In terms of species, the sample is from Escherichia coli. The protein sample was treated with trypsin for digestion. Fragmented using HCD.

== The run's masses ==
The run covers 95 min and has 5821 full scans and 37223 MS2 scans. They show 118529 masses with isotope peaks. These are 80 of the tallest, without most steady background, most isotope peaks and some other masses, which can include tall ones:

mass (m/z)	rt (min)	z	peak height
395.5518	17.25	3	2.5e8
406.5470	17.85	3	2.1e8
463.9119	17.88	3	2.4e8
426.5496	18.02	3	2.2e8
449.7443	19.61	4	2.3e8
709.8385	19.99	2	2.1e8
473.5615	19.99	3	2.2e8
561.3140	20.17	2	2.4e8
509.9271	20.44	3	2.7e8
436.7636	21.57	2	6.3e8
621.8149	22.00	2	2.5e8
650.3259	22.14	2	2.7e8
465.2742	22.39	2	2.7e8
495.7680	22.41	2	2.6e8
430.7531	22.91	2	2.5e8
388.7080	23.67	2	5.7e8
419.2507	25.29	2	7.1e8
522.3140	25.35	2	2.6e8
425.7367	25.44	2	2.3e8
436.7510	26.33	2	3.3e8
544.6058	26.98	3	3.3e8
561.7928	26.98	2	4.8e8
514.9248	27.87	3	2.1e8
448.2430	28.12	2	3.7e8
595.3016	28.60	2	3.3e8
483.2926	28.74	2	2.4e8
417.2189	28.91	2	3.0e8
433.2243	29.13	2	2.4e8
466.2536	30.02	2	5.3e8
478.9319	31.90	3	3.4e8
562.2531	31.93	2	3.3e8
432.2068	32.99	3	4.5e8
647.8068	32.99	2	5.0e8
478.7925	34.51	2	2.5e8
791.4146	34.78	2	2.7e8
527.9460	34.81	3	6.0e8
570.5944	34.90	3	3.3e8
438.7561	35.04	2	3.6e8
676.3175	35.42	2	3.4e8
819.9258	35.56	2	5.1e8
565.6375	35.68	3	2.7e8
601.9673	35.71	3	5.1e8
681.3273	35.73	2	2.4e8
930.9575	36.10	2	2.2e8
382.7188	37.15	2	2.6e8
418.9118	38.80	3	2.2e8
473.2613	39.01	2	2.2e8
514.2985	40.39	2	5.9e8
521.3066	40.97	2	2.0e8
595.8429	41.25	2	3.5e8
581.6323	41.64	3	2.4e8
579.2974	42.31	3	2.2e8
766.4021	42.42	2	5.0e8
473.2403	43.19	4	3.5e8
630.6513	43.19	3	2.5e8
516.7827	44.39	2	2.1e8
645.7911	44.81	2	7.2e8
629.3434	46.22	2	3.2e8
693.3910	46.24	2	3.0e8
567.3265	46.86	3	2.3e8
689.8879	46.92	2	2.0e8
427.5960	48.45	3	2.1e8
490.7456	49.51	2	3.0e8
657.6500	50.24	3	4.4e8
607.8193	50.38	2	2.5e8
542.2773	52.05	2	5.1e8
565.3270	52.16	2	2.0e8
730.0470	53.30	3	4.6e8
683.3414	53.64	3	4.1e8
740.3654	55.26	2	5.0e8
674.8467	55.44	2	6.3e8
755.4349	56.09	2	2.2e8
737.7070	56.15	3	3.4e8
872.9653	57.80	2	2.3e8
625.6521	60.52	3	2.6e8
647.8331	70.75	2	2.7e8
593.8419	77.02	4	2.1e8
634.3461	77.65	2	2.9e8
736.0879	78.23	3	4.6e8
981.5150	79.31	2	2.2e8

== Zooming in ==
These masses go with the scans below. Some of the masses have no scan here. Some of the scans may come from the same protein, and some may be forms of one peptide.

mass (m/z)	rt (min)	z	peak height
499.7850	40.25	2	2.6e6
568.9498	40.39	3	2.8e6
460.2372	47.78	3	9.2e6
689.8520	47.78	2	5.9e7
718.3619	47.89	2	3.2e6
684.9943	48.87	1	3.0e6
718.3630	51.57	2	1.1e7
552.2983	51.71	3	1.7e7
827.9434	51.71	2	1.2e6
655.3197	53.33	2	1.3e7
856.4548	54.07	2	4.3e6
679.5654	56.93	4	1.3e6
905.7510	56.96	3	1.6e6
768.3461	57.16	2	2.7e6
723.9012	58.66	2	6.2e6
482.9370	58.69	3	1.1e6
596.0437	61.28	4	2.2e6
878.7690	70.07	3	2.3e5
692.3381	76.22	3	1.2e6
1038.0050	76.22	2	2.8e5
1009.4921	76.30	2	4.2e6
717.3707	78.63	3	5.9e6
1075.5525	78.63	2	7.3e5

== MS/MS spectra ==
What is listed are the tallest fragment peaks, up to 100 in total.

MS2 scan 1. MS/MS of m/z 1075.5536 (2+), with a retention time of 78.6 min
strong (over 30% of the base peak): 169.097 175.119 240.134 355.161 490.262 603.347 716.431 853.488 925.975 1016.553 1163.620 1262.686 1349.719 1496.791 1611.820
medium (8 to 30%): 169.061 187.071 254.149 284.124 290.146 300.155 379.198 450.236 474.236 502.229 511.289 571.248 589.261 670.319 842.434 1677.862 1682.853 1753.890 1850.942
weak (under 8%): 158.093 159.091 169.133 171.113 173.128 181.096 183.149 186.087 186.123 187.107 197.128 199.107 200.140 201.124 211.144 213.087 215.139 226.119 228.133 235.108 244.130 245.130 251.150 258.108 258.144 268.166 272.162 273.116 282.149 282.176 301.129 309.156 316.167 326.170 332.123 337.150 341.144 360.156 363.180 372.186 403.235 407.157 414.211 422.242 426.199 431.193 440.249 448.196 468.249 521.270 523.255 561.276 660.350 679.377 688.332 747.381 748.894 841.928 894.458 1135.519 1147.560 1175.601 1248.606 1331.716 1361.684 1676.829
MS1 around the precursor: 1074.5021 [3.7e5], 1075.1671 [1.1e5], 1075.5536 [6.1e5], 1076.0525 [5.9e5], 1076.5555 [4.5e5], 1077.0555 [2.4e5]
Possible identities:
1) EGLPAADFSVFYHLISIDR (0.99)
Source protein: NADH-quinone oxidoreductase subunit C/D (nuoC, Q8XCW9)
Interpreted peaks: 158.093 -> y1-NH3+, 169.061 -> b2-H2O+, 169.097 -> int(PA), 171.113 -> int(GL), 173.128 -> int(IS-CO), 175.119 -> y1+, 183.149 -> int(LP-CO), 187.071 -> b2+, 187.107 -> int(SV), 201.124 -> int(IS), 211.144 -> int(LP), 235.108 -> int(FS), 240.134 -> int(PAA), 251.150 -> int(HL), 258.108 -> int(AAD), 268.166 -> int(GLP), 272.162 -> a3+, 273.116 -> y2-NH3+, 290.146 -> y2+, 300.155 -> b3+, 301.129 -> int(YH), 355.161 -> int(PAAD), 379.198 -> b4-H2O+, 414.211 -> int(YHL), 440.249 -> a5+, 448.196 -> int(FYH), 450.236 -> b5-H2O+, 468.249 -> b5+, 490.262 -> y4+, 502.229 -> int(PAADF), 521.270 -> b6-H2O+, 589.261 -> int(PAADFS), 603.347 -> y5+, 716.431 -> y6+, 748.894 -> y12++, 841.928 -> y14++, 842.434 -> y14++ isotope, 853.488 -> y7+, 925.975 -> y16++, 1016.553 -> y8+, 1163.620 -> y9+, 1262.686 -> y10+, 1331.716 -> y11-H2O+, 1349.719 -> y11+, 1496.791 -> y12+, 1611.820 -> y13+, 1682.853 -> y14+, 1753.890 -> y15+, 1850.942 -> y16+

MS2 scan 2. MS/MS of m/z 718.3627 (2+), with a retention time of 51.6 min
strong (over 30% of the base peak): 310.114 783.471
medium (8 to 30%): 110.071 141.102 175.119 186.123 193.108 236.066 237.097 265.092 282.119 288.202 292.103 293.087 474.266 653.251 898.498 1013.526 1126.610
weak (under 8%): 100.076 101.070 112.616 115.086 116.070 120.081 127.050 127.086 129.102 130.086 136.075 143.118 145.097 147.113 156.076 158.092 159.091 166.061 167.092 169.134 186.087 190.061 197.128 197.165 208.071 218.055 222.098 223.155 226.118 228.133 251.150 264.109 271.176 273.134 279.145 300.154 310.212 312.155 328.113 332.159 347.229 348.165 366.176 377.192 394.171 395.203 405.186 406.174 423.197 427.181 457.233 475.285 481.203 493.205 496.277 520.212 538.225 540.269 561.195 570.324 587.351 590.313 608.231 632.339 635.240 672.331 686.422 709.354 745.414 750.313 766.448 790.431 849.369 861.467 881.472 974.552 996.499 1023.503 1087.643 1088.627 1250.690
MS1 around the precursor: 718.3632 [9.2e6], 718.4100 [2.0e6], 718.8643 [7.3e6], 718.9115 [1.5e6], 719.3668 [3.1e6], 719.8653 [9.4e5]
Possible identities:
1) (+57.02)-DHLDDPVIGELR (0.75)
2) D(+57.02)HLDDPVIGELR (0.05)
3) DH(+57.02)LDDPVIGELR (0.05)
Source protein: NADH-quinone oxidoreductase subunit C/D (nuoC, Q8XCW9)
Interpreted peaks (best match): 110.071 -> immonium H, 158.092 -> y1-NH3+, 169.134 -> int(PV-CO), 175.119 -> y1+, 197.128 -> int(PV), 223.155 -> int(HL-CO), 251.150 -> int(HL), 271.176 -> y2-NH3+, 282.119 -> a2+, 288.202 -> y2+, 292.103 -> b2-H2O+, 300.154 -> int(IGE), 310.114 -> b2+, 310.212 -> int(PVI), 312.155 -> int(DPV), 328.113 -> int(DDP), 366.176 -> int(HLD), 395.203 -> a3+, 405.186 -> b3-H2O+, 423.197 -> b3+, 427.181 -> int(DDPV), 474.266 -> y4+, 481.203 -> int(HLDD), 496.277 -> int(PVIGE), 520.212 -> b4-H2O+, 538.225 -> b4+, 570.324 -> y5-NH3+, 587.351 -> y5+, 632.339 -> y11++, 635.240 -> b5-H2O+, 653.251 -> b5+, 686.422 -> y6+, 709.354 -> prec-H2O++, 766.448 -> y7-NH3+, 783.471 -> y7+, 849.369 -> b7+, 881.472 -> y8-NH3+, 898.498 -> y8+, 996.499 -> y9-NH3+, 1013.526 -> y9+, 1126.610 -> y10+

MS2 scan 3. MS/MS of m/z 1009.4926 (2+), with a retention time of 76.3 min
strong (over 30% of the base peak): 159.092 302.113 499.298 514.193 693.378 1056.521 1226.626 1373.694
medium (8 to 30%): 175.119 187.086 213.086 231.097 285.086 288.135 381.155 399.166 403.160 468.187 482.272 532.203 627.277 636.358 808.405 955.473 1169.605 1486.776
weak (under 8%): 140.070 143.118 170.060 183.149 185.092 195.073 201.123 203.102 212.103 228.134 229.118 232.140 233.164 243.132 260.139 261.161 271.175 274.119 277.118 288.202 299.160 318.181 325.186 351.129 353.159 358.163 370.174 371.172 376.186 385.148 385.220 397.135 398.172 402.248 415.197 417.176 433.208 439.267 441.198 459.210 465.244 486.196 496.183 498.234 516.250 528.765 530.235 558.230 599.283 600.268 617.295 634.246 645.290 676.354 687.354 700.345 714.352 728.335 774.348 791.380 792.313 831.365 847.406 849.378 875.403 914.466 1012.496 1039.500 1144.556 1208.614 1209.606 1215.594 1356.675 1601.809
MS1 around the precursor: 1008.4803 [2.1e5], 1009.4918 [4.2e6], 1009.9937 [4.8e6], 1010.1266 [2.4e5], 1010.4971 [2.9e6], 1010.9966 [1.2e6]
Possible identities:
1) ETWDLFGITFDGHPNLR (0.99)
Source protein: NADH-quinone oxidoreductase subunit C/D (nuoC, Q8XCW9)
Interpreted peaks: 159.092 -> immonium W, 175.119 -> y1+, 201.123 -> int(DL-CO), 203.102 -> a2+, 212.103 -> int(PN), 213.086 -> b2-H2O+, 228.134 -> int(NL), 229.118 -> int(DL), 231.097 -> b2+, 233.164 -> int(LF-CO), 260.139 -> int(TW-CO), 261.161 -> int(LF), 271.175 -> y2-NH3+, 274.119 -> int(WD-CO), 288.135 -> int(TW), 288.202 -> y2+, 302.113 -> int(WD), 318.181 -> int(LFG), 325.186 -> int(PNL), 376.186 -> int(DLF), 385.148 -> int(TWD-H2O), 385.220 -> y3-NH3+, 399.166 -> b3-H2O+, 402.248 -> y3+, 403.160 -> int(TWD), 415.197 -> int(WDL), 417.176 -> b3+, 433.208 -> int(DLFG), 482.272 -> y4-NH3+, 499.298 -> y4+, 514.193 -> b4-H2O+, 528.765 -> y9++, 532.203 -> b4+, 617.295 -> a5+, 627.277 -> b5-H2O+, 636.358 -> y5+, 645.290 -> b5+, 676.354 -> y6-NH3+, 687.354 -> y12++, 693.378 -> y6+, 774.348 -> b6-H2O+, 791.380 -> y7-NH3+, 808.405 -> y7+, 831.365 -> b7-H2O+, 849.378 -> b7+, 955.473 -> y8+, 1039.500 -> y9-NH3+, 1056.521 -> y9+, 1169.605 -> y10+, 1208.614 -> y11-H2O+, 1209.606 -> y11-NH3+, 1226.626 -> y11+, 1356.675 -> y12-NH3+, 1373.694 -> y12+, 1486.776 -> y13+, 1601.809 -> y14+

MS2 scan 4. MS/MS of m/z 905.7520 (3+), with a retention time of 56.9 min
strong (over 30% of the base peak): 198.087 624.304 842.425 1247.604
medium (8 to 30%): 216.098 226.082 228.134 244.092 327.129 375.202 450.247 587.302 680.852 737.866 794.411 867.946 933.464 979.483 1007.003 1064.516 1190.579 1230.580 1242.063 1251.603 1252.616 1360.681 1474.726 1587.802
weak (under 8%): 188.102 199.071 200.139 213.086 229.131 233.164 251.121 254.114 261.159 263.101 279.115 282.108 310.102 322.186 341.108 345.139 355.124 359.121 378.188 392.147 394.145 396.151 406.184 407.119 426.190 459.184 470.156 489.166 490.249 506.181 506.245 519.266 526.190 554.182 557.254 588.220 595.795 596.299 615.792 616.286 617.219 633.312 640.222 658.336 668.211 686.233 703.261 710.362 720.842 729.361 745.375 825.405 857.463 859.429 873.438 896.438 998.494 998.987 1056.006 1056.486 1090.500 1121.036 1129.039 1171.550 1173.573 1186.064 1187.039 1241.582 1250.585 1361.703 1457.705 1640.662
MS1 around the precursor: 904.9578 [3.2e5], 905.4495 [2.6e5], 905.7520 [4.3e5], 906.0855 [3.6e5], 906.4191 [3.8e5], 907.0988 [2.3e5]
Possible identities:
1) (+57.02)-GTENEDFMFLNLGPNHPSAHGAFR (0.75)
Source protein: NADH-quinone oxidoreductase subunit C/D (nuoC, Q8XCW9), if the peptide is right
Interpreted peaks: 188.102 -> a2+, 198.087 -> b2-H2O+, 200.139 -> int(LN-CO), 216.098 -> b2+, 226.082 -> int(EN-H2O), 228.134 -> int(LN), 233.164 -> int(FL-CO), 244.092 -> int(EN), 251.121 -> int(FM-CO), 261.159 -> int(FL), 263.101 -> int(DF), 279.115 -> int(FM), 322.186 -> y2+, 327.129 -> b3-H2O+, 341.108 -> int(NED-H2O), 345.139 -> b3+, 359.121 -> int(NED), 375.202 -> int(FLN), 392.147 -> int(EDF), 394.145 -> int(DFM), 406.184 -> int(GPNH), 450.247 -> y4+, 459.184 -> b4+, 490.249 -> y9++, 506.245 -> int(MFLN), 587.302 -> y5+, 588.220 -> b5+, 595.795 -> y11++, 596.299 -> y11++ isotope, 615.792 -> y12-NH3++, 624.304 -> y12++, 658.336 -> y6+, 680.852 -> y13++, 686.233 -> b6-NH3+, 703.261 -> b6+, 729.361 -> y14-NH3++, 737.866 -> y14++, 745.375 -> y7+, 794.411 -> y15++, 825.405 -> y8-NH3+, 842.425 -> y8+, 859.429 -> y16-NH3++, 867.946 -> y16++, 933.464 -> y17++, 979.483 -> y9+, 998.494 -> y18-NH3++, 1007.003 -> y18++, 1056.006 -> y19-NH3++, 1064.516 -> y19++, 1129.039 -> y20++, 1173.573 -> y11-NH3+, 1186.064 -> y21++, 1190.579 -> y11+, 1230.580 -> y12-NH3+, 1241.582 -> y22-H2O++, 1242.063 -> y22-NH3++, 1247.604 -> y12+, 1250.585 -> y22++, 1360.681 -> y13+, 1457.705 -> y14-NH3+, 1474.726 -> y14+, 1587.802 -> y15+

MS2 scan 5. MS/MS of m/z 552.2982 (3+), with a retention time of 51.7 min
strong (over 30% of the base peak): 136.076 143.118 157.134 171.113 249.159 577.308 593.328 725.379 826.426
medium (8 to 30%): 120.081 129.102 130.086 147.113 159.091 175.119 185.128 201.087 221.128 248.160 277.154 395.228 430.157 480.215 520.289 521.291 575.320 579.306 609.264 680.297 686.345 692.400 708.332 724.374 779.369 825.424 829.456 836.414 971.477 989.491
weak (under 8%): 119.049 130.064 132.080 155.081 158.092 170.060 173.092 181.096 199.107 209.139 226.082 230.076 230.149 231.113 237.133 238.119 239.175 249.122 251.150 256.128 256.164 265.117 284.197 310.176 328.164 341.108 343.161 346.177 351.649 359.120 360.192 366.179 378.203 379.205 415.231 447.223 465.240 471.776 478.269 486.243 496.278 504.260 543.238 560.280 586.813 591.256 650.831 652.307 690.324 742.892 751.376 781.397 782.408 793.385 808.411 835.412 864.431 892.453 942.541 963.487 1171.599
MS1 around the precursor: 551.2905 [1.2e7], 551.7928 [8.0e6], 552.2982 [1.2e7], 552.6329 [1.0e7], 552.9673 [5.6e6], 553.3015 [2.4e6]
Possible identities:
1) VALAENDLHVPTFTK (0.99)
Source protein: NADH-quinone oxidoreductase subunit C/D (nuoC, Q8XCW9)
Interpreted peaks: 120.081 -> immonium F, 129.102 -> y1-H2O+, 130.086 -> y1-NH3+, 143.118 -> a2+, 147.113 -> y1+, 157.134 -> int(AL-CO), 171.113 -> b2+, 173.092 -> int(AE-CO), 181.096 -> int(PT-H2O), 185.128 -> int(AL), 199.107 -> int(PT), 201.087 -> int(AE), 209.139 -> int(HV-CO), 221.128 -> int(TF-CO), 230.076 -> int(ND), 230.149 -> y2-H2O+, 231.113 -> int(TF-H2O), 237.133 -> int(HV), 248.160 -> y2+, 249.122 -> int(TF), 251.150 -> int(LH), 256.164 -> int(ALA), 284.197 -> b3+, 328.164 -> int(PTF-H2O), 341.108 -> int(END-H2O), 343.161 -> int(NDL), 346.177 -> int(PTF), 359.120 -> int(END), 366.179 -> int(DLH), 378.203 -> y3-NH3+, 395.228 -> y3+, 415.231 -> y7++, 430.157 -> int(AEND), 447.223 -> int(PTFT), 471.776 -> y8++, 478.269 -> y4-H2O+, 496.278 -> y4+, 575.320 -> y5-H2O+, 577.308 -> y10-H2O++, 593.328 -> y5+, 650.831 -> y11++, 686.345 -> y12++, 692.400 -> y6+, 742.892 -> y13++, 808.411 -> b8-H2O+, 826.426 -> b8+, 829.456 -> y7+, 942.541 -> y8+, 963.487 -> b9+, 1171.599 -> y10+

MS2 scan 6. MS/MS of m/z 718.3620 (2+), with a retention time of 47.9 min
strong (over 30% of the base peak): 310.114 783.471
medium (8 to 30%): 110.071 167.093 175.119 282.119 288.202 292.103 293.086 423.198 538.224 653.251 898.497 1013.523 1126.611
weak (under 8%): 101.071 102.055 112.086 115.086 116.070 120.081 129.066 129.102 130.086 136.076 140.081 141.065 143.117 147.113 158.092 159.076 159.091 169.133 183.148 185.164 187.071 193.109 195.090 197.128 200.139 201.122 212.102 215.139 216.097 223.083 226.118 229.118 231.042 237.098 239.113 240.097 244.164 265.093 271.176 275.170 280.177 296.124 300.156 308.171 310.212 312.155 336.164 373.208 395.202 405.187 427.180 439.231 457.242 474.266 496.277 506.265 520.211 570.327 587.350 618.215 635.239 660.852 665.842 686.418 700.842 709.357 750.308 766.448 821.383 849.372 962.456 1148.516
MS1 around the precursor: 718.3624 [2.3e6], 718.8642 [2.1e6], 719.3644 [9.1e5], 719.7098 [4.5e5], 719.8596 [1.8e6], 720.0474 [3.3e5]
Possible identities:
1) DH(+57.02)LDDPVIGELR (0.70)
2) (+57.02)-DHLDDPVIGELR (0.05)
Source protein: NADH-quinone oxidoreductase subunit C/D (nuoC, Q8XCW9), if the peptide is right
Interpreted peaks (best match): 102.055 -> immonium E, 110.071 -> immonium H, 112.086 -> immonium R-NH3, 158.092 -> y1-NH3+, 159.076 -> int(GE-CO), 169.133 -> int(PV-CO), 175.119 -> y1+, 187.071 -> int(GE), 197.128 -> int(PV), 201.122 -> int(LD-CO), 229.118 -> int(LD), 271.176 -> y2-NH3+, 280.177 -> int(H(+57.02)L-CO), 282.119 -> a2+, 288.202 -> y2+, 292.103 -> b2-H2O+, 300.156 -> int(IGE), 308.171 -> int(H(+57.02)L), 310.114 -> b2+, 310.212 -> int(PVI), 312.155 -> int(DPV), 395.202 -> a3+, 405.187 -> b3-H2O+, 423.198 -> b3+, 427.180 -> int(DDPV), 457.242 -> y4-NH3+, 474.266 -> y4+, 496.277 -> int(PVIGE), 520.211 -> b4-H2O+, 538.224 -> b4+, 570.327 -> y5-NH3+, 587.350 -> y5+, 635.239 -> b5-H2O+, 653.251 -> b5+, 660.852 -> y11++, 686.418 -> y6+, 709.357 -> prec-H2O++, 750.308 -> b6+, 766.448 -> y7-NH3+, 783.471 -> y7+, 849.372 -> b7+, 898.497 -> y8+, 962.456 -> b8+, 1013.523 -> y9+, 1126.611 -> y10+, 1148.516 -> b10+

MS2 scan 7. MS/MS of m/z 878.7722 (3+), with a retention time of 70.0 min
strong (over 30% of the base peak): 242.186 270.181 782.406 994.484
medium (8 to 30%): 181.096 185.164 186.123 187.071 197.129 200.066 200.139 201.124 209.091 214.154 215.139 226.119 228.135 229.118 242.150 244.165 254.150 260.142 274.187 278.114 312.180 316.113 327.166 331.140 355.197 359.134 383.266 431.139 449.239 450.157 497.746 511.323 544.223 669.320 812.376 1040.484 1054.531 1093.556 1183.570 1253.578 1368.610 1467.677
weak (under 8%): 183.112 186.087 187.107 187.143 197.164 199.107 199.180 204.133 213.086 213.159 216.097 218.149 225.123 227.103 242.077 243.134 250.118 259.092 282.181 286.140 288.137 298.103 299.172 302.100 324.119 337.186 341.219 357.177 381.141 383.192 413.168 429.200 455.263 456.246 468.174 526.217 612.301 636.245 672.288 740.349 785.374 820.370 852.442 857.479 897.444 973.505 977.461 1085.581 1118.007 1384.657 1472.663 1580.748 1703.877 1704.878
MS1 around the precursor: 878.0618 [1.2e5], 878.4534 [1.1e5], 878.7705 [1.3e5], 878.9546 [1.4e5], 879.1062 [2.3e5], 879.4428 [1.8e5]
Possible identities:
1) (+57.02)-IVLQLDGEEIVDC(+57.02)VPDIGYHHR (0.75)
Source protein: NADH-quinone oxidoreductase subunit C/D (nuoC, Q8XCW9), if the peptide is right
Interpreted peaks: 185.164 -> int(VL-CO), 187.071 -> int(GE), 197.129 -> int(VP), 201.124 -> int(LD-CO), 213.086 -> int(PD), 213.159 -> int(VL), 214.154 -> int(LQ-CO), 215.139 -> int(EI-CO), 225.123 -> y3++, 229.118 -> int(LD), 242.150 -> int(LQ), 242.186 -> a2+, 243.134 -> int(EI), 259.092 -> int(EE), 270.181 -> b2+, 286.140 -> int(LDG), 298.103 -> int(GEE-H2O), 302.100 -> int(DGE), 312.180 -> y2+, 316.113 -> int(GEE), 341.219 -> int(VLQ), 357.177 -> int(QLD), 383.192 -> y6-NH3++, 383.266 -> b3+, 429.200 -> int(GEEI), 431.139 -> int(DGEE), 449.239 -> y3+, 497.746 -> y8++, 511.323 -> b4+, 612.301 -> y4+, 669.320 -> y5+, 782.406 -> y6+, 977.461 -> y8-NH3+, 994.484 -> y8+, 1054.531 -> b9+, 1093.556 -> y9+, 1118.007 -> y19-NH3++, 1253.578 -> y10+, 1368.610 -> y11+, 1467.677 -> y12+, 1580.748 -> y13+

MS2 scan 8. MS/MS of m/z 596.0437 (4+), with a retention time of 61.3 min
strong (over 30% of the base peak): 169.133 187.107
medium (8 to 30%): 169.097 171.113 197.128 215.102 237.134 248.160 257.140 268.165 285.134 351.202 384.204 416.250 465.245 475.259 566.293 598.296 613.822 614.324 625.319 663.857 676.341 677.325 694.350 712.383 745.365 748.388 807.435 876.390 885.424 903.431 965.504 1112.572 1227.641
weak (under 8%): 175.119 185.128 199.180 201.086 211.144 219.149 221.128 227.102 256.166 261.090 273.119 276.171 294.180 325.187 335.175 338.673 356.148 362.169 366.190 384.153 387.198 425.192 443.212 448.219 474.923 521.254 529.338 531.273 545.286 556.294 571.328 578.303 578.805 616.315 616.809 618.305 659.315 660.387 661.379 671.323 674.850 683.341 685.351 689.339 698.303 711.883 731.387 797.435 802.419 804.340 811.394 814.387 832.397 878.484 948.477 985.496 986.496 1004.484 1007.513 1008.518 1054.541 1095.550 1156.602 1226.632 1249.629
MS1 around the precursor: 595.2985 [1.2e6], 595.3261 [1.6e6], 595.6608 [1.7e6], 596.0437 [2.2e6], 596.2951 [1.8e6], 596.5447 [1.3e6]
Possible identities:
1) AKQDLEMEALTFKPEEWGMK (0.90)
Source protein: NADH-quinone oxidoreductase subunit C/D (nuoC, Q8XCW9)
Interpreted peaks: 335.175 -> y3+, 521.254 -> y4+, 683.341 -> y11++, 685.351 -> b6+, 689.339 -> b12++, 876.390 -> y7+, 1004.484 -> y8+

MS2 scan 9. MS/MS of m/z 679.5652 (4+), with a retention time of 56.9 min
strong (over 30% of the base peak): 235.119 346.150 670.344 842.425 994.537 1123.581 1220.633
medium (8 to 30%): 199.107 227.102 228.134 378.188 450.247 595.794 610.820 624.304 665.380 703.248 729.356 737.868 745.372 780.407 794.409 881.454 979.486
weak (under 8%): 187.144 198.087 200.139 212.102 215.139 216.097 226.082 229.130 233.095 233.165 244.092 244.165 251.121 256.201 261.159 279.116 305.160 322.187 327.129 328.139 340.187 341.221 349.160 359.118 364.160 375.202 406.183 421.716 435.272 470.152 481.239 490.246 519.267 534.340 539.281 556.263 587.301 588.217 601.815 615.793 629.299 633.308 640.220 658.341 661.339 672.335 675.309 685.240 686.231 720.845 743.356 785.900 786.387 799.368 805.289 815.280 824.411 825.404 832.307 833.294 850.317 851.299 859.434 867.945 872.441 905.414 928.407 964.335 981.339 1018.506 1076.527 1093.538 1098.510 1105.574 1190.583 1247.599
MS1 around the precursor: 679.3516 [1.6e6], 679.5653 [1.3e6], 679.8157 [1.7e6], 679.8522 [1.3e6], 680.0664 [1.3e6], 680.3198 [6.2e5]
Possible identities:
1) (+57.02)-GTENEDFMFLNLGPNHPSAHGAFR (0.70)
Source protein: NADH-quinone oxidoreductase subunit C/D (nuoC, Q8XCW9), if the peptide is right
Interpreted peaks: 198.087 -> b2-H2O+, 216.097 -> b2+, 305.160 -> y2-NH3+, 322.187 -> y2+, 327.129 -> b3-H2O+, 341.221 -> int(LNL), 349.160 -> int(PNH), 359.118 -> int(NED), 375.202 -> int(FLN), 406.183 -> int(GPNH), 421.716 -> y8++, 450.247 -> y4+, 481.239 -> y9-H2O++, 490.246 -> y9++, 587.301 -> y5+, 595.794 -> y11++, 615.793 -> y12-NH3++, 624.304 -> y12++, 658.341 -> y6+, 672.335 -> y13-NH3++, 675.309 -> prec-NH3++++, 685.240 -> b6-H2O+, 686.231 -> b6-NH3+, 703.248 -> b6+, 729.356 -> y14-NH3++, 737.868 -> y14++, 745.372 -> y7+, 785.900 -> y15-NH3++, 794.409 -> y15++, 824.411 -> y8-H2O+, 825.404 -> y8-NH3+, 832.307 -> b7-H2O+, 833.294 -> b7-NH3+, 842.425 -> y8+, 850.317 -> b7+, 859.434 -> y16-NH3++, 867.945 -> y16++, 928.407 -> b16-H2O++, 964.335 -> b8-NH3+, 979.486 -> y9+, 1190.583 -> y11+, 1247.599 -> y12+

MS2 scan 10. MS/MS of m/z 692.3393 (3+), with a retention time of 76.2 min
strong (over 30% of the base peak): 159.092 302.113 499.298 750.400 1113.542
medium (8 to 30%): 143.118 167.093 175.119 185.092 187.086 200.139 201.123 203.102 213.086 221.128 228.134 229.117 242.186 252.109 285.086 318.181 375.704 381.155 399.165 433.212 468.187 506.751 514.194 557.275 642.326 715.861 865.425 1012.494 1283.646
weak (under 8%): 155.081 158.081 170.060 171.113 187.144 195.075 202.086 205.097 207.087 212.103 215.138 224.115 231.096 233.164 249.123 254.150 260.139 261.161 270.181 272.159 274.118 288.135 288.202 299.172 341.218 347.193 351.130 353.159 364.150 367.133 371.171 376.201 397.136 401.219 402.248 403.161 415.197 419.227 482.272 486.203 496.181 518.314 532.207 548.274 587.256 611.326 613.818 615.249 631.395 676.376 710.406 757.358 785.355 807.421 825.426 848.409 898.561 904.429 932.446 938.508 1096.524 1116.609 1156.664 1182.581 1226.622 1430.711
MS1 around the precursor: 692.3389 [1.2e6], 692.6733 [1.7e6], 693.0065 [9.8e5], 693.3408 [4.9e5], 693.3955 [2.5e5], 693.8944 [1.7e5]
Compared with scan 3, this peptide measures about 57.03 Da heavier. Shared peaks include that scan's b2+, b4+, y1+, y2+, y3+ and y4+. Moved by the same mass, divided by the ion's charge: scan 3's y6+ to 750.400, y7+ to 865.425, y8+ to 1012.494, y9+ to 1113.542, y9++ to 557.275.
Possible identities:
1) ETWDLFGITFDGH(+57.02)PNLR (0.90)
Source protein: NADH-quinone oxidoreductase subunit C/D (nuoC, Q8XCW9)
Interpreted peaks: 143.118 -> int(GI-CO), 159.092 -> immonium W, 171.113 -> int(GI), 175.119 -> y1+, 187.144 -> int(IT-CO), 200.139 -> int(NL-CO), 201.123 -> int(DL-CO), 203.102 -> a2+, 205.097 -> int(FG), 212.103 -> int(PN), 213.086 -> b2-H2O+, 215.138 -> int(IT), 221.128 -> int(TF-CO), 224.115 -> int(GH(+57.02)-CO), 228.134 -> int(NL), 229.117 -> int(DL), 231.096 -> b2+, 233.164 -> int(LF-CO), 249.123 -> int(TF), 252.109 -> int(GH(+57.02)), 254.150 -> int(GIT-H2O), 260.139 -> int(TW-CO), 261.161 -> int(LF), 272.159 -> int(GIT), 274.118 -> int(WD-CO), 288.135 -> int(TW), 288.202 -> y2+, 302.113 -> int(WD), 318.181 -> int(LFG), 347.193 -> y5++, 364.150 -> int(TFD), 367.133 -> int(DGH(+57.02)), 375.704 -> y6++, 399.165 -> b3-H2O+, 402.248 -> y3+, 403.161 -> int(TWD), 415.197 -> int(WDL), 419.227 -> int(FGIT), 433.212 -> y7++, 482.272 -> y4-NH3+, 499.298 -> y4+, 506.751 -> y8++, 514.194 -> b4-H2O+, 532.207 -> b4+, 548.274 -> y9-H2O++, 557.275 -> y9++, 613.818 -> y10++, 642.326 -> y11++, 715.861 -> y12++, 750.400 -> y6+, 865.425 -> y7+, 1012.494 -> y8+, 1096.524 -> y9-NH3+, 1113.542 -> y9+, 1226.622 -> y10+, 1283.646 -> y11+, 1430.711 -> y12+

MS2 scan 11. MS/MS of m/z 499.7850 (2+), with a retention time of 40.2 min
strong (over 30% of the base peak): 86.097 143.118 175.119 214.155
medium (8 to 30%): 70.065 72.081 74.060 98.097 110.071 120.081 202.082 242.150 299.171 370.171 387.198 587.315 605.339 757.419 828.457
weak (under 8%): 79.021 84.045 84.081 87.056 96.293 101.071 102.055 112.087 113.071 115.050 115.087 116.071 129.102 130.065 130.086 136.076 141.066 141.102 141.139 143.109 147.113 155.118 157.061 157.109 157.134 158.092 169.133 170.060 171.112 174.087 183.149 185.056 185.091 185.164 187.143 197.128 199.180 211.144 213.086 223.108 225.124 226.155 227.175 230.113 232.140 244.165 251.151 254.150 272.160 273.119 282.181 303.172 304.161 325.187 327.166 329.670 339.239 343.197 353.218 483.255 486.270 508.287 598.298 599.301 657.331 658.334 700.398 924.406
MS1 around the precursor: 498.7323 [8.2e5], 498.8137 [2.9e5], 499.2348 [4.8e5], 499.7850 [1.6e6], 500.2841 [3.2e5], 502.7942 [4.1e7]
Possible identities:
1) (+57.02)-LAGITVPDR (0.85)
Source protein: a variant or close relative of NADH-quinone oxidoreductase subunit C/D (nuoC, Q8XCW9)
Interpreted peaks: 70.065 -> immonium P, 72.081 -> immonium V, 74.060 -> immonium T, 86.097 -> immonium L/I, 112.087 -> immonium R-NH3, 143.118 -> a1+, 157.109 -> y1-H2O+, 158.092 -> y1-NH3+, 169.133 -> int(VP-CO), 171.112 -> b1+, 175.119 -> y1+, 185.091 -> int(PD-CO), 197.128 -> int(VP), 213.086 -> int(PD), 214.155 -> a2+, 242.150 -> b2+, 254.150 -> int(GIT-H2O), 272.160 -> int(GIT), 273.119 -> y2-NH3+, 299.171 -> b3+, 343.197 -> int(AGIT), 370.171 -> y3-NH3+, 387.198 -> y3+, 486.270 -> y4+, 587.315 -> y5+, 700.398 -> y6+, 757.419 -> y7+, 828.457 -> y8+

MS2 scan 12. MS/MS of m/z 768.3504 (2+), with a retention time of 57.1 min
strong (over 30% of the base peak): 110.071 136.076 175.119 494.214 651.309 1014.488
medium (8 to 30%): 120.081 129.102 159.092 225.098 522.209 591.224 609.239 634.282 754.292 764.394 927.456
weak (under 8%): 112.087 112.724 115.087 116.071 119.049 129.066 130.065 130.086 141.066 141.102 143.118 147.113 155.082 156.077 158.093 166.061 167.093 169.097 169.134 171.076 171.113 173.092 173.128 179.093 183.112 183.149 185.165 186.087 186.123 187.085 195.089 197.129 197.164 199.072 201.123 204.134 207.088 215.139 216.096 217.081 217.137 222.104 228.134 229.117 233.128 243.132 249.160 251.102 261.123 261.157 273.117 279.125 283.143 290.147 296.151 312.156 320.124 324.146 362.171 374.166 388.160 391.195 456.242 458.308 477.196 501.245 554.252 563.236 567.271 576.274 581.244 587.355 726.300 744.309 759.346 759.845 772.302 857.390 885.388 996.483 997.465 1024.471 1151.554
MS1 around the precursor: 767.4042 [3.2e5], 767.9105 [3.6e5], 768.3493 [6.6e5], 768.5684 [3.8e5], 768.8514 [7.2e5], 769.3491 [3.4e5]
Possible identities:
1) (-17.03)-QSWHSYIPYTDR (0.99)
Source protein: NADH-quinone oxidoreductase subunit C/D (nuoC, Q8XCW9)
Interpreted peaks: 110.071 -> immonium H, 112.087 -> immonium R-NH3, 136.076 -> immonium Y, 158.093 -> y1-NH3+, 159.092 -> immonium W, 171.076 -> a2+, 175.119 -> y1+, 199.072 -> b2+, 207.088 -> int(HS-H2O), 217.081 -> int(TD), 225.098 -> int(HS), 233.128 -> int(PY-CO), 251.102 -> int(SY), 261.123 -> int(PY), 273.117 -> y2-NH3+, 290.147 -> y2+, 296.151 -> int(WH-CO), 324.146 -> int(WH), 362.171 -> int(PYT), 374.166 -> y3-NH3+, 388.160 -> int(HSY), 391.195 -> y3+, 477.196 -> int(PYTD), 494.214 -> a4+, 501.245 -> int(HSYI), 522.209 -> b4+, 554.252 -> y4+, 567.271 -> y9-H2O++, 576.274 -> y9++, 581.244 -> a5+, 591.224 -> b5-H2O+, 609.239 -> b5+, 634.282 -> y5-NH3+, 651.309 -> y5+, 744.309 -> a6+, 754.292 -> b6-H2O+, 759.346 -> prec-H2O++, 759.845 -> prec-NH3++, 764.394 -> y6+, 772.302 -> b6+, 857.390 -> a7+, 885.388 -> b7+, 927.456 -> y7+, 996.483 -> y8-H2O+, 997.465 -> y8-NH3+, 1014.488 -> y8+, 1151.554 -> y9+

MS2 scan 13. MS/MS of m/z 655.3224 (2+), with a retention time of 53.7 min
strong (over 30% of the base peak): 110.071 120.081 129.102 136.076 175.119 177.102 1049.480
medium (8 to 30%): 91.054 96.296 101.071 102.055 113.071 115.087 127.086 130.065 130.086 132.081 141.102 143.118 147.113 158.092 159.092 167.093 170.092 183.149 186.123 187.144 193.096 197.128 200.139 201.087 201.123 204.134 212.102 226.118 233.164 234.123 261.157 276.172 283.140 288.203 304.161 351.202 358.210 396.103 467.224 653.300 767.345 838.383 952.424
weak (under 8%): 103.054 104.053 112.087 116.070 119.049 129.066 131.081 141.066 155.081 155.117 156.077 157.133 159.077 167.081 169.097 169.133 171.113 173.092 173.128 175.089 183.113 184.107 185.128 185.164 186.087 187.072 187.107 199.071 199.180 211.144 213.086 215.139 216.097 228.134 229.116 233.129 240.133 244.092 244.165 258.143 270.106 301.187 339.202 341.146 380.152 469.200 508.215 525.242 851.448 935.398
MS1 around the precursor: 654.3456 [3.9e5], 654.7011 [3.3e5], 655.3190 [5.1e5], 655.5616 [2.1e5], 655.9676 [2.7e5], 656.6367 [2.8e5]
Possible identities:
1) LFPNANWYER (0.99)
Source protein: NADH-quinone oxidoreductase subunit C/D (nuoC, Q8XCW9)
Interpreted peaks: 102.055 -> immonium E, 112.087 -> immonium R-NH3, 120.081 -> immonium F, 136.076 -> immonium Y, 158.092 -> y1-NH3+, 159.092 -> immonium W, 175.119 -> y1+, 233.164 -> a2+, 261.157 -> b2+, 283.140 -> int(PNA), 304.161 -> y2+, 358.210 -> b3+, 467.224 -> y3+, 525.242 -> y8++, 653.300 -> y4+, 767.345 -> y5+, 838.383 -> y6+, 935.398 -> y7-NH3+, 952.424 -> y7+, 1049.480 -> y8+

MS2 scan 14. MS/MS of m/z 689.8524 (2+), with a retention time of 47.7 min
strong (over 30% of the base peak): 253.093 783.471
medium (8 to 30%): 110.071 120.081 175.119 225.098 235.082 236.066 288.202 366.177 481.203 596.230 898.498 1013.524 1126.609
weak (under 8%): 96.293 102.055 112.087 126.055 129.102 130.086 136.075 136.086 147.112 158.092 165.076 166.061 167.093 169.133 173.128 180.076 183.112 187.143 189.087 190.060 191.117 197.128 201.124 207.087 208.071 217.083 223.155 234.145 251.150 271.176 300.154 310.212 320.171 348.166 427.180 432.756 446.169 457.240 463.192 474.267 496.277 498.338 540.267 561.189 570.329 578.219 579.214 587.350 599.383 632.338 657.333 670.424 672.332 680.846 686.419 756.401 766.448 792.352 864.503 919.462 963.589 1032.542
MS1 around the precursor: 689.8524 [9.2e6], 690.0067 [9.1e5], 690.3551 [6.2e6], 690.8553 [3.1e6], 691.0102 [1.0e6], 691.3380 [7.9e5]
Possible identities:
1) DHLDDPVIGELR (0.99)
Source protein: NADH-quinone oxidoreductase subunit C/D (nuoC, Q8XCW9)
Interpreted peaks: 102.055 -> immonium E, 110.071 -> immonium H, 112.087 -> immonium R-NH3, 158.092 -> y1-NH3+, 169.133 -> int(PV-CO), 175.119 -> y1+, 197.128 -> int(PV), 223.155 -> int(HL-CO), 225.098 -> a2+, 235.082 -> b2-H2O+, 251.150 -> int(HL), 253.093 -> b2+, 271.176 -> y2-NH3+, 288.202 -> y2+, 300.154 -> int(IGE), 310.212 -> int(PVI), 348.166 -> b3-H2O+, 366.177 -> b3+, 427.180 -> int(DDPV), 457.240 -> y4-NH3+, 463.192 -> b4-H2O+, 474.267 -> y4+, 481.203 -> b4+, 496.277 -> int(PVIGE), 570.329 -> y5-NH3+, 578.219 -> b5-H2O+, 587.350 -> y5+, 596.230 -> b5+, 632.338 -> y11++, 680.846 -> prec-H2O++, 686.419 -> y6+, 766.448 -> y7-NH3+, 783.471 -> y7+, 792.352 -> b7+, 898.498 -> y8+, 1013.524 -> y9+, 1126.609 -> y10+

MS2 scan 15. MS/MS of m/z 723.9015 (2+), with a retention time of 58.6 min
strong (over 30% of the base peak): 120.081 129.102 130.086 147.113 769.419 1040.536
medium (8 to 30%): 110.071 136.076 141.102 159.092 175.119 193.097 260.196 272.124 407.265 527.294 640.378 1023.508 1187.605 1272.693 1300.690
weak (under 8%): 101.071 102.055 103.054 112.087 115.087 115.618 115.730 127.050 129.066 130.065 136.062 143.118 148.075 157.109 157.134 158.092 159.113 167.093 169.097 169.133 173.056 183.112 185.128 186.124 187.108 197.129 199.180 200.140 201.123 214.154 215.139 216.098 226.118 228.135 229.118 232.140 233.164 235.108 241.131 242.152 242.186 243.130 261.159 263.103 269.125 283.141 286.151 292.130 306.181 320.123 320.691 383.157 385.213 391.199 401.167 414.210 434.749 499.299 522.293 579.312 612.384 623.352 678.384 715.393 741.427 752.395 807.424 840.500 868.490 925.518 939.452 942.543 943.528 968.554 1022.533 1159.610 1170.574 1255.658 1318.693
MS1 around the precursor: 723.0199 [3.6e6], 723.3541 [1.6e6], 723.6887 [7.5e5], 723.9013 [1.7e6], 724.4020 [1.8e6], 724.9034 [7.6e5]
Possible identities:
1) REQLLEVGDFLK (0.99)
Source protein: NADH-quinone oxidoreductase subunit C/D (nuoC, Q8XCW9)
Interpreted peaks: 101.071 -> immonium Q, 102.055 -> immonium E, 112.087 -> immonium R-NH3, 120.081 -> immonium F, 129.102 -> y1-H2O+, 130.086 -> y1-NH3+, 147.113 -> y1+, 173.056 -> int(GD), 201.123 -> int(EV-CO), 214.154 -> int(QL-CO), 229.118 -> int(EV), 233.164 -> int(FL-CO), 235.108 -> int(DF-CO), 242.152 -> int(QL), 242.186 -> y2-H2O+, 260.196 -> y2+, 261.159 -> int(FL), 263.103 -> int(DF), 269.125 -> b2-NH3+, 272.124 -> int(VGD), 286.151 -> b2+, 320.123 -> int(GDF), 385.213 -> b6++, 401.167 -> int(EVGD), 407.265 -> y3+, 414.210 -> b3+, 434.749 -> b7++, 499.299 -> a4+, 522.293 -> y4+, 527.294 -> b4+, 579.312 -> y5+, 612.384 -> a5+, 623.352 -> b5-NH3+, 640.378 -> b5+, 678.384 -> y6+, 715.393 -> prec-NH3++, 741.427 -> a6+, 752.395 -> b6-NH3+, 769.419 -> b6+, 807.424 -> y7+, 868.490 -> b7+, 925.518 -> b8+, 1022.533 -> b9-H2O+, 1023.508 -> b9-NH3+, 1040.536 -> b9+, 1159.610 -> a10+, 1170.574 -> b10-NH3+, 1187.605 -> b10+, 1272.693 -> y11-H2O+, 1300.690 -> b11+

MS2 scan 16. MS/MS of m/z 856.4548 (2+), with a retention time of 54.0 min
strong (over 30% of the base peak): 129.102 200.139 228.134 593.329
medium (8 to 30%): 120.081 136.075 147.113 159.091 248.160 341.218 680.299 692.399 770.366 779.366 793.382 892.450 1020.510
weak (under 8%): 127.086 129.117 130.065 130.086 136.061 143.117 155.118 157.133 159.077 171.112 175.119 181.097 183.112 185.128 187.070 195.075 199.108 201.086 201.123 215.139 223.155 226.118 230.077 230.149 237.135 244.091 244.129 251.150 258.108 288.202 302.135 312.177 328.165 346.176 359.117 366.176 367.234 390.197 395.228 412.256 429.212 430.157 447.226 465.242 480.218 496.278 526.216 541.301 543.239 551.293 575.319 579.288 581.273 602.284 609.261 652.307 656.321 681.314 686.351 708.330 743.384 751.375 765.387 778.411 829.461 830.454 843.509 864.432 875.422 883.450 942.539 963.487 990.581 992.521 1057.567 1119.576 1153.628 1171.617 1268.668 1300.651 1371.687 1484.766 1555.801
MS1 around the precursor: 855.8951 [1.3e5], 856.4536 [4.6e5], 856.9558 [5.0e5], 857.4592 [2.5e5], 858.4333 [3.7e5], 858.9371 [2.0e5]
Compared with scan 5, the neutral mass is about 57.02 Da heavier. The peaks in common include that scan's y3+, y4+, y5+, y6+, y7+, y8+, y10+ and y12++. Shifted by that mass: scan 5's b2+ to 228.134, b3+ to 341.218, b8+ to 883.450, b9+ to 1020.510.
Possible identities:
1) (+57.02)-VALAENDLHVPTFTK (0.90)
Source protein: NADH-quinone oxidoreductase subunit C/D (nuoC, Q8XCW9)
Interpreted peaks: 120.081 -> immonium F, 129.102 -> a1+, 130.086 -> y1-NH3+, 147.113 -> y1+, 157.133 -> int(AL-CO), 171.112 -> int(PT-CO), 181.097 -> int(PT-H2O), 185.128 -> int(AL), 199.108 -> int(PT), 200.139 -> a2+, 201.086 -> int(AE), 223.155 -> int(LH-CO), 228.134 -> b2+, 230.077 -> int(ND), 230.149 -> y2-H2O+, 237.135 -> int(HV), 244.091 -> int(EN), 248.160 -> y2+, 251.150 -> int(LH), 328.165 -> int(PTF-H2O), 341.218 -> b3+, 346.176 -> int(PTF), 359.117 -> int(END), 366.176 -> int(DLH), 395.228 -> y3+, 412.256 -> b4+, 430.157 -> int(AEND), 447.226 -> int(PTFT), 465.242 -> int(DLHV), 480.218 -> int(NDLH), 496.278 -> y4+, 541.301 -> b5+, 551.293 -> b10-H2O++, 575.319 -> y5-H2O+, 593.329 -> y5+, 686.351 -> y12++, 692.399 -> y6+, 770.366 -> b7+, 778.411 -> y14++, 829.461 -> y7+, 883.450 -> b8+, 942.539 -> y8+, 992.521 -> a9+, 1020.510 -> b9+, 1057.567 -> y9+, 1119.576 -> b10+, 1171.617 -> y10+, 1300.651 -> y11+, 1371.687 -> y12+, 1484.766 -> y13+, 1555.801 -> y14+

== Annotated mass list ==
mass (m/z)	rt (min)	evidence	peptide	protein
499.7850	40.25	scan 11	(+57.02)-LAGITVPDR	a variant or close relative of nuoC
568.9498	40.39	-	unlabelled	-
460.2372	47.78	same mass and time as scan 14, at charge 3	DHLDDPVIGELR	nuoC
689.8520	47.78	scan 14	DHLDDPVIGELR	nuoC
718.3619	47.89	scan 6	DH(+57.02)LDDPVIGELR (uncertain)	nuoC, if the peptide is right
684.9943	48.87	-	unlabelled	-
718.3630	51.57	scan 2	(+57.02)-DHLDDPVIGELR (site uncertain)	nuoC
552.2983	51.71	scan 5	VALAENDLHVPTFTK	nuoC
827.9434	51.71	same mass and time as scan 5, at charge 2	VALAENDLHVPTFTK	nuoC
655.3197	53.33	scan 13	LFPNANWYER	nuoC
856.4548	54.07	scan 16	(+57.02)-VALAENDLHVPTFTK	nuoC
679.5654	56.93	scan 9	(+57.02)-GTENEDFMFLNLGPNHPSAHGAFR (uncertain)	nuoC, if the peptide is right
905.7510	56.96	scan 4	(+57.02)-GTENEDFMFLNLGPNHPSAHGAFR (uncertain)	nuoC, if the peptide is right
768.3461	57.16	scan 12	(-17.03)-QSWHSYIPYTDR	nuoC
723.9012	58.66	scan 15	REQLLEVGDFLK	nuoC
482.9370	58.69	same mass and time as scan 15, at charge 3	REQLLEVGDFLK	nuoC
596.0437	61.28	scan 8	AKQDLEMEALTFKPEEWGMK	nuoC
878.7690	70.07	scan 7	(+57.02)-IVLQLDGEEIVDC(+57.02)VPDIGYHHR (uncertain)	nuoC, if the peptide is right
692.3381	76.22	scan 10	ETWDLFGITFDGH(+57.02)PNLR	nuoC
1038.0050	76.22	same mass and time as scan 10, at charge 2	ETWDLFGITFDGH(+57.02)PNLR	nuoC
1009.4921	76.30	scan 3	ETWDLFGITFDGHPNLR	nuoC
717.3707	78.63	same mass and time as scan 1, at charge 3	EGLPAADFSVFYHLISIDR	nuoC
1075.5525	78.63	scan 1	EGLPAADFSVFYHLISIDR	nuoC

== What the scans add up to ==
- Scans 1, 2, 3, 5, 8, 10, 11, 12, 13, 14, 15 and 16: 9 peptides of NADH-quinone oxidoreductase subunit C/D (nuoC, Q8XCW9) or of its close relatives. Scans 4, 6, 7 and 9 may belong here too.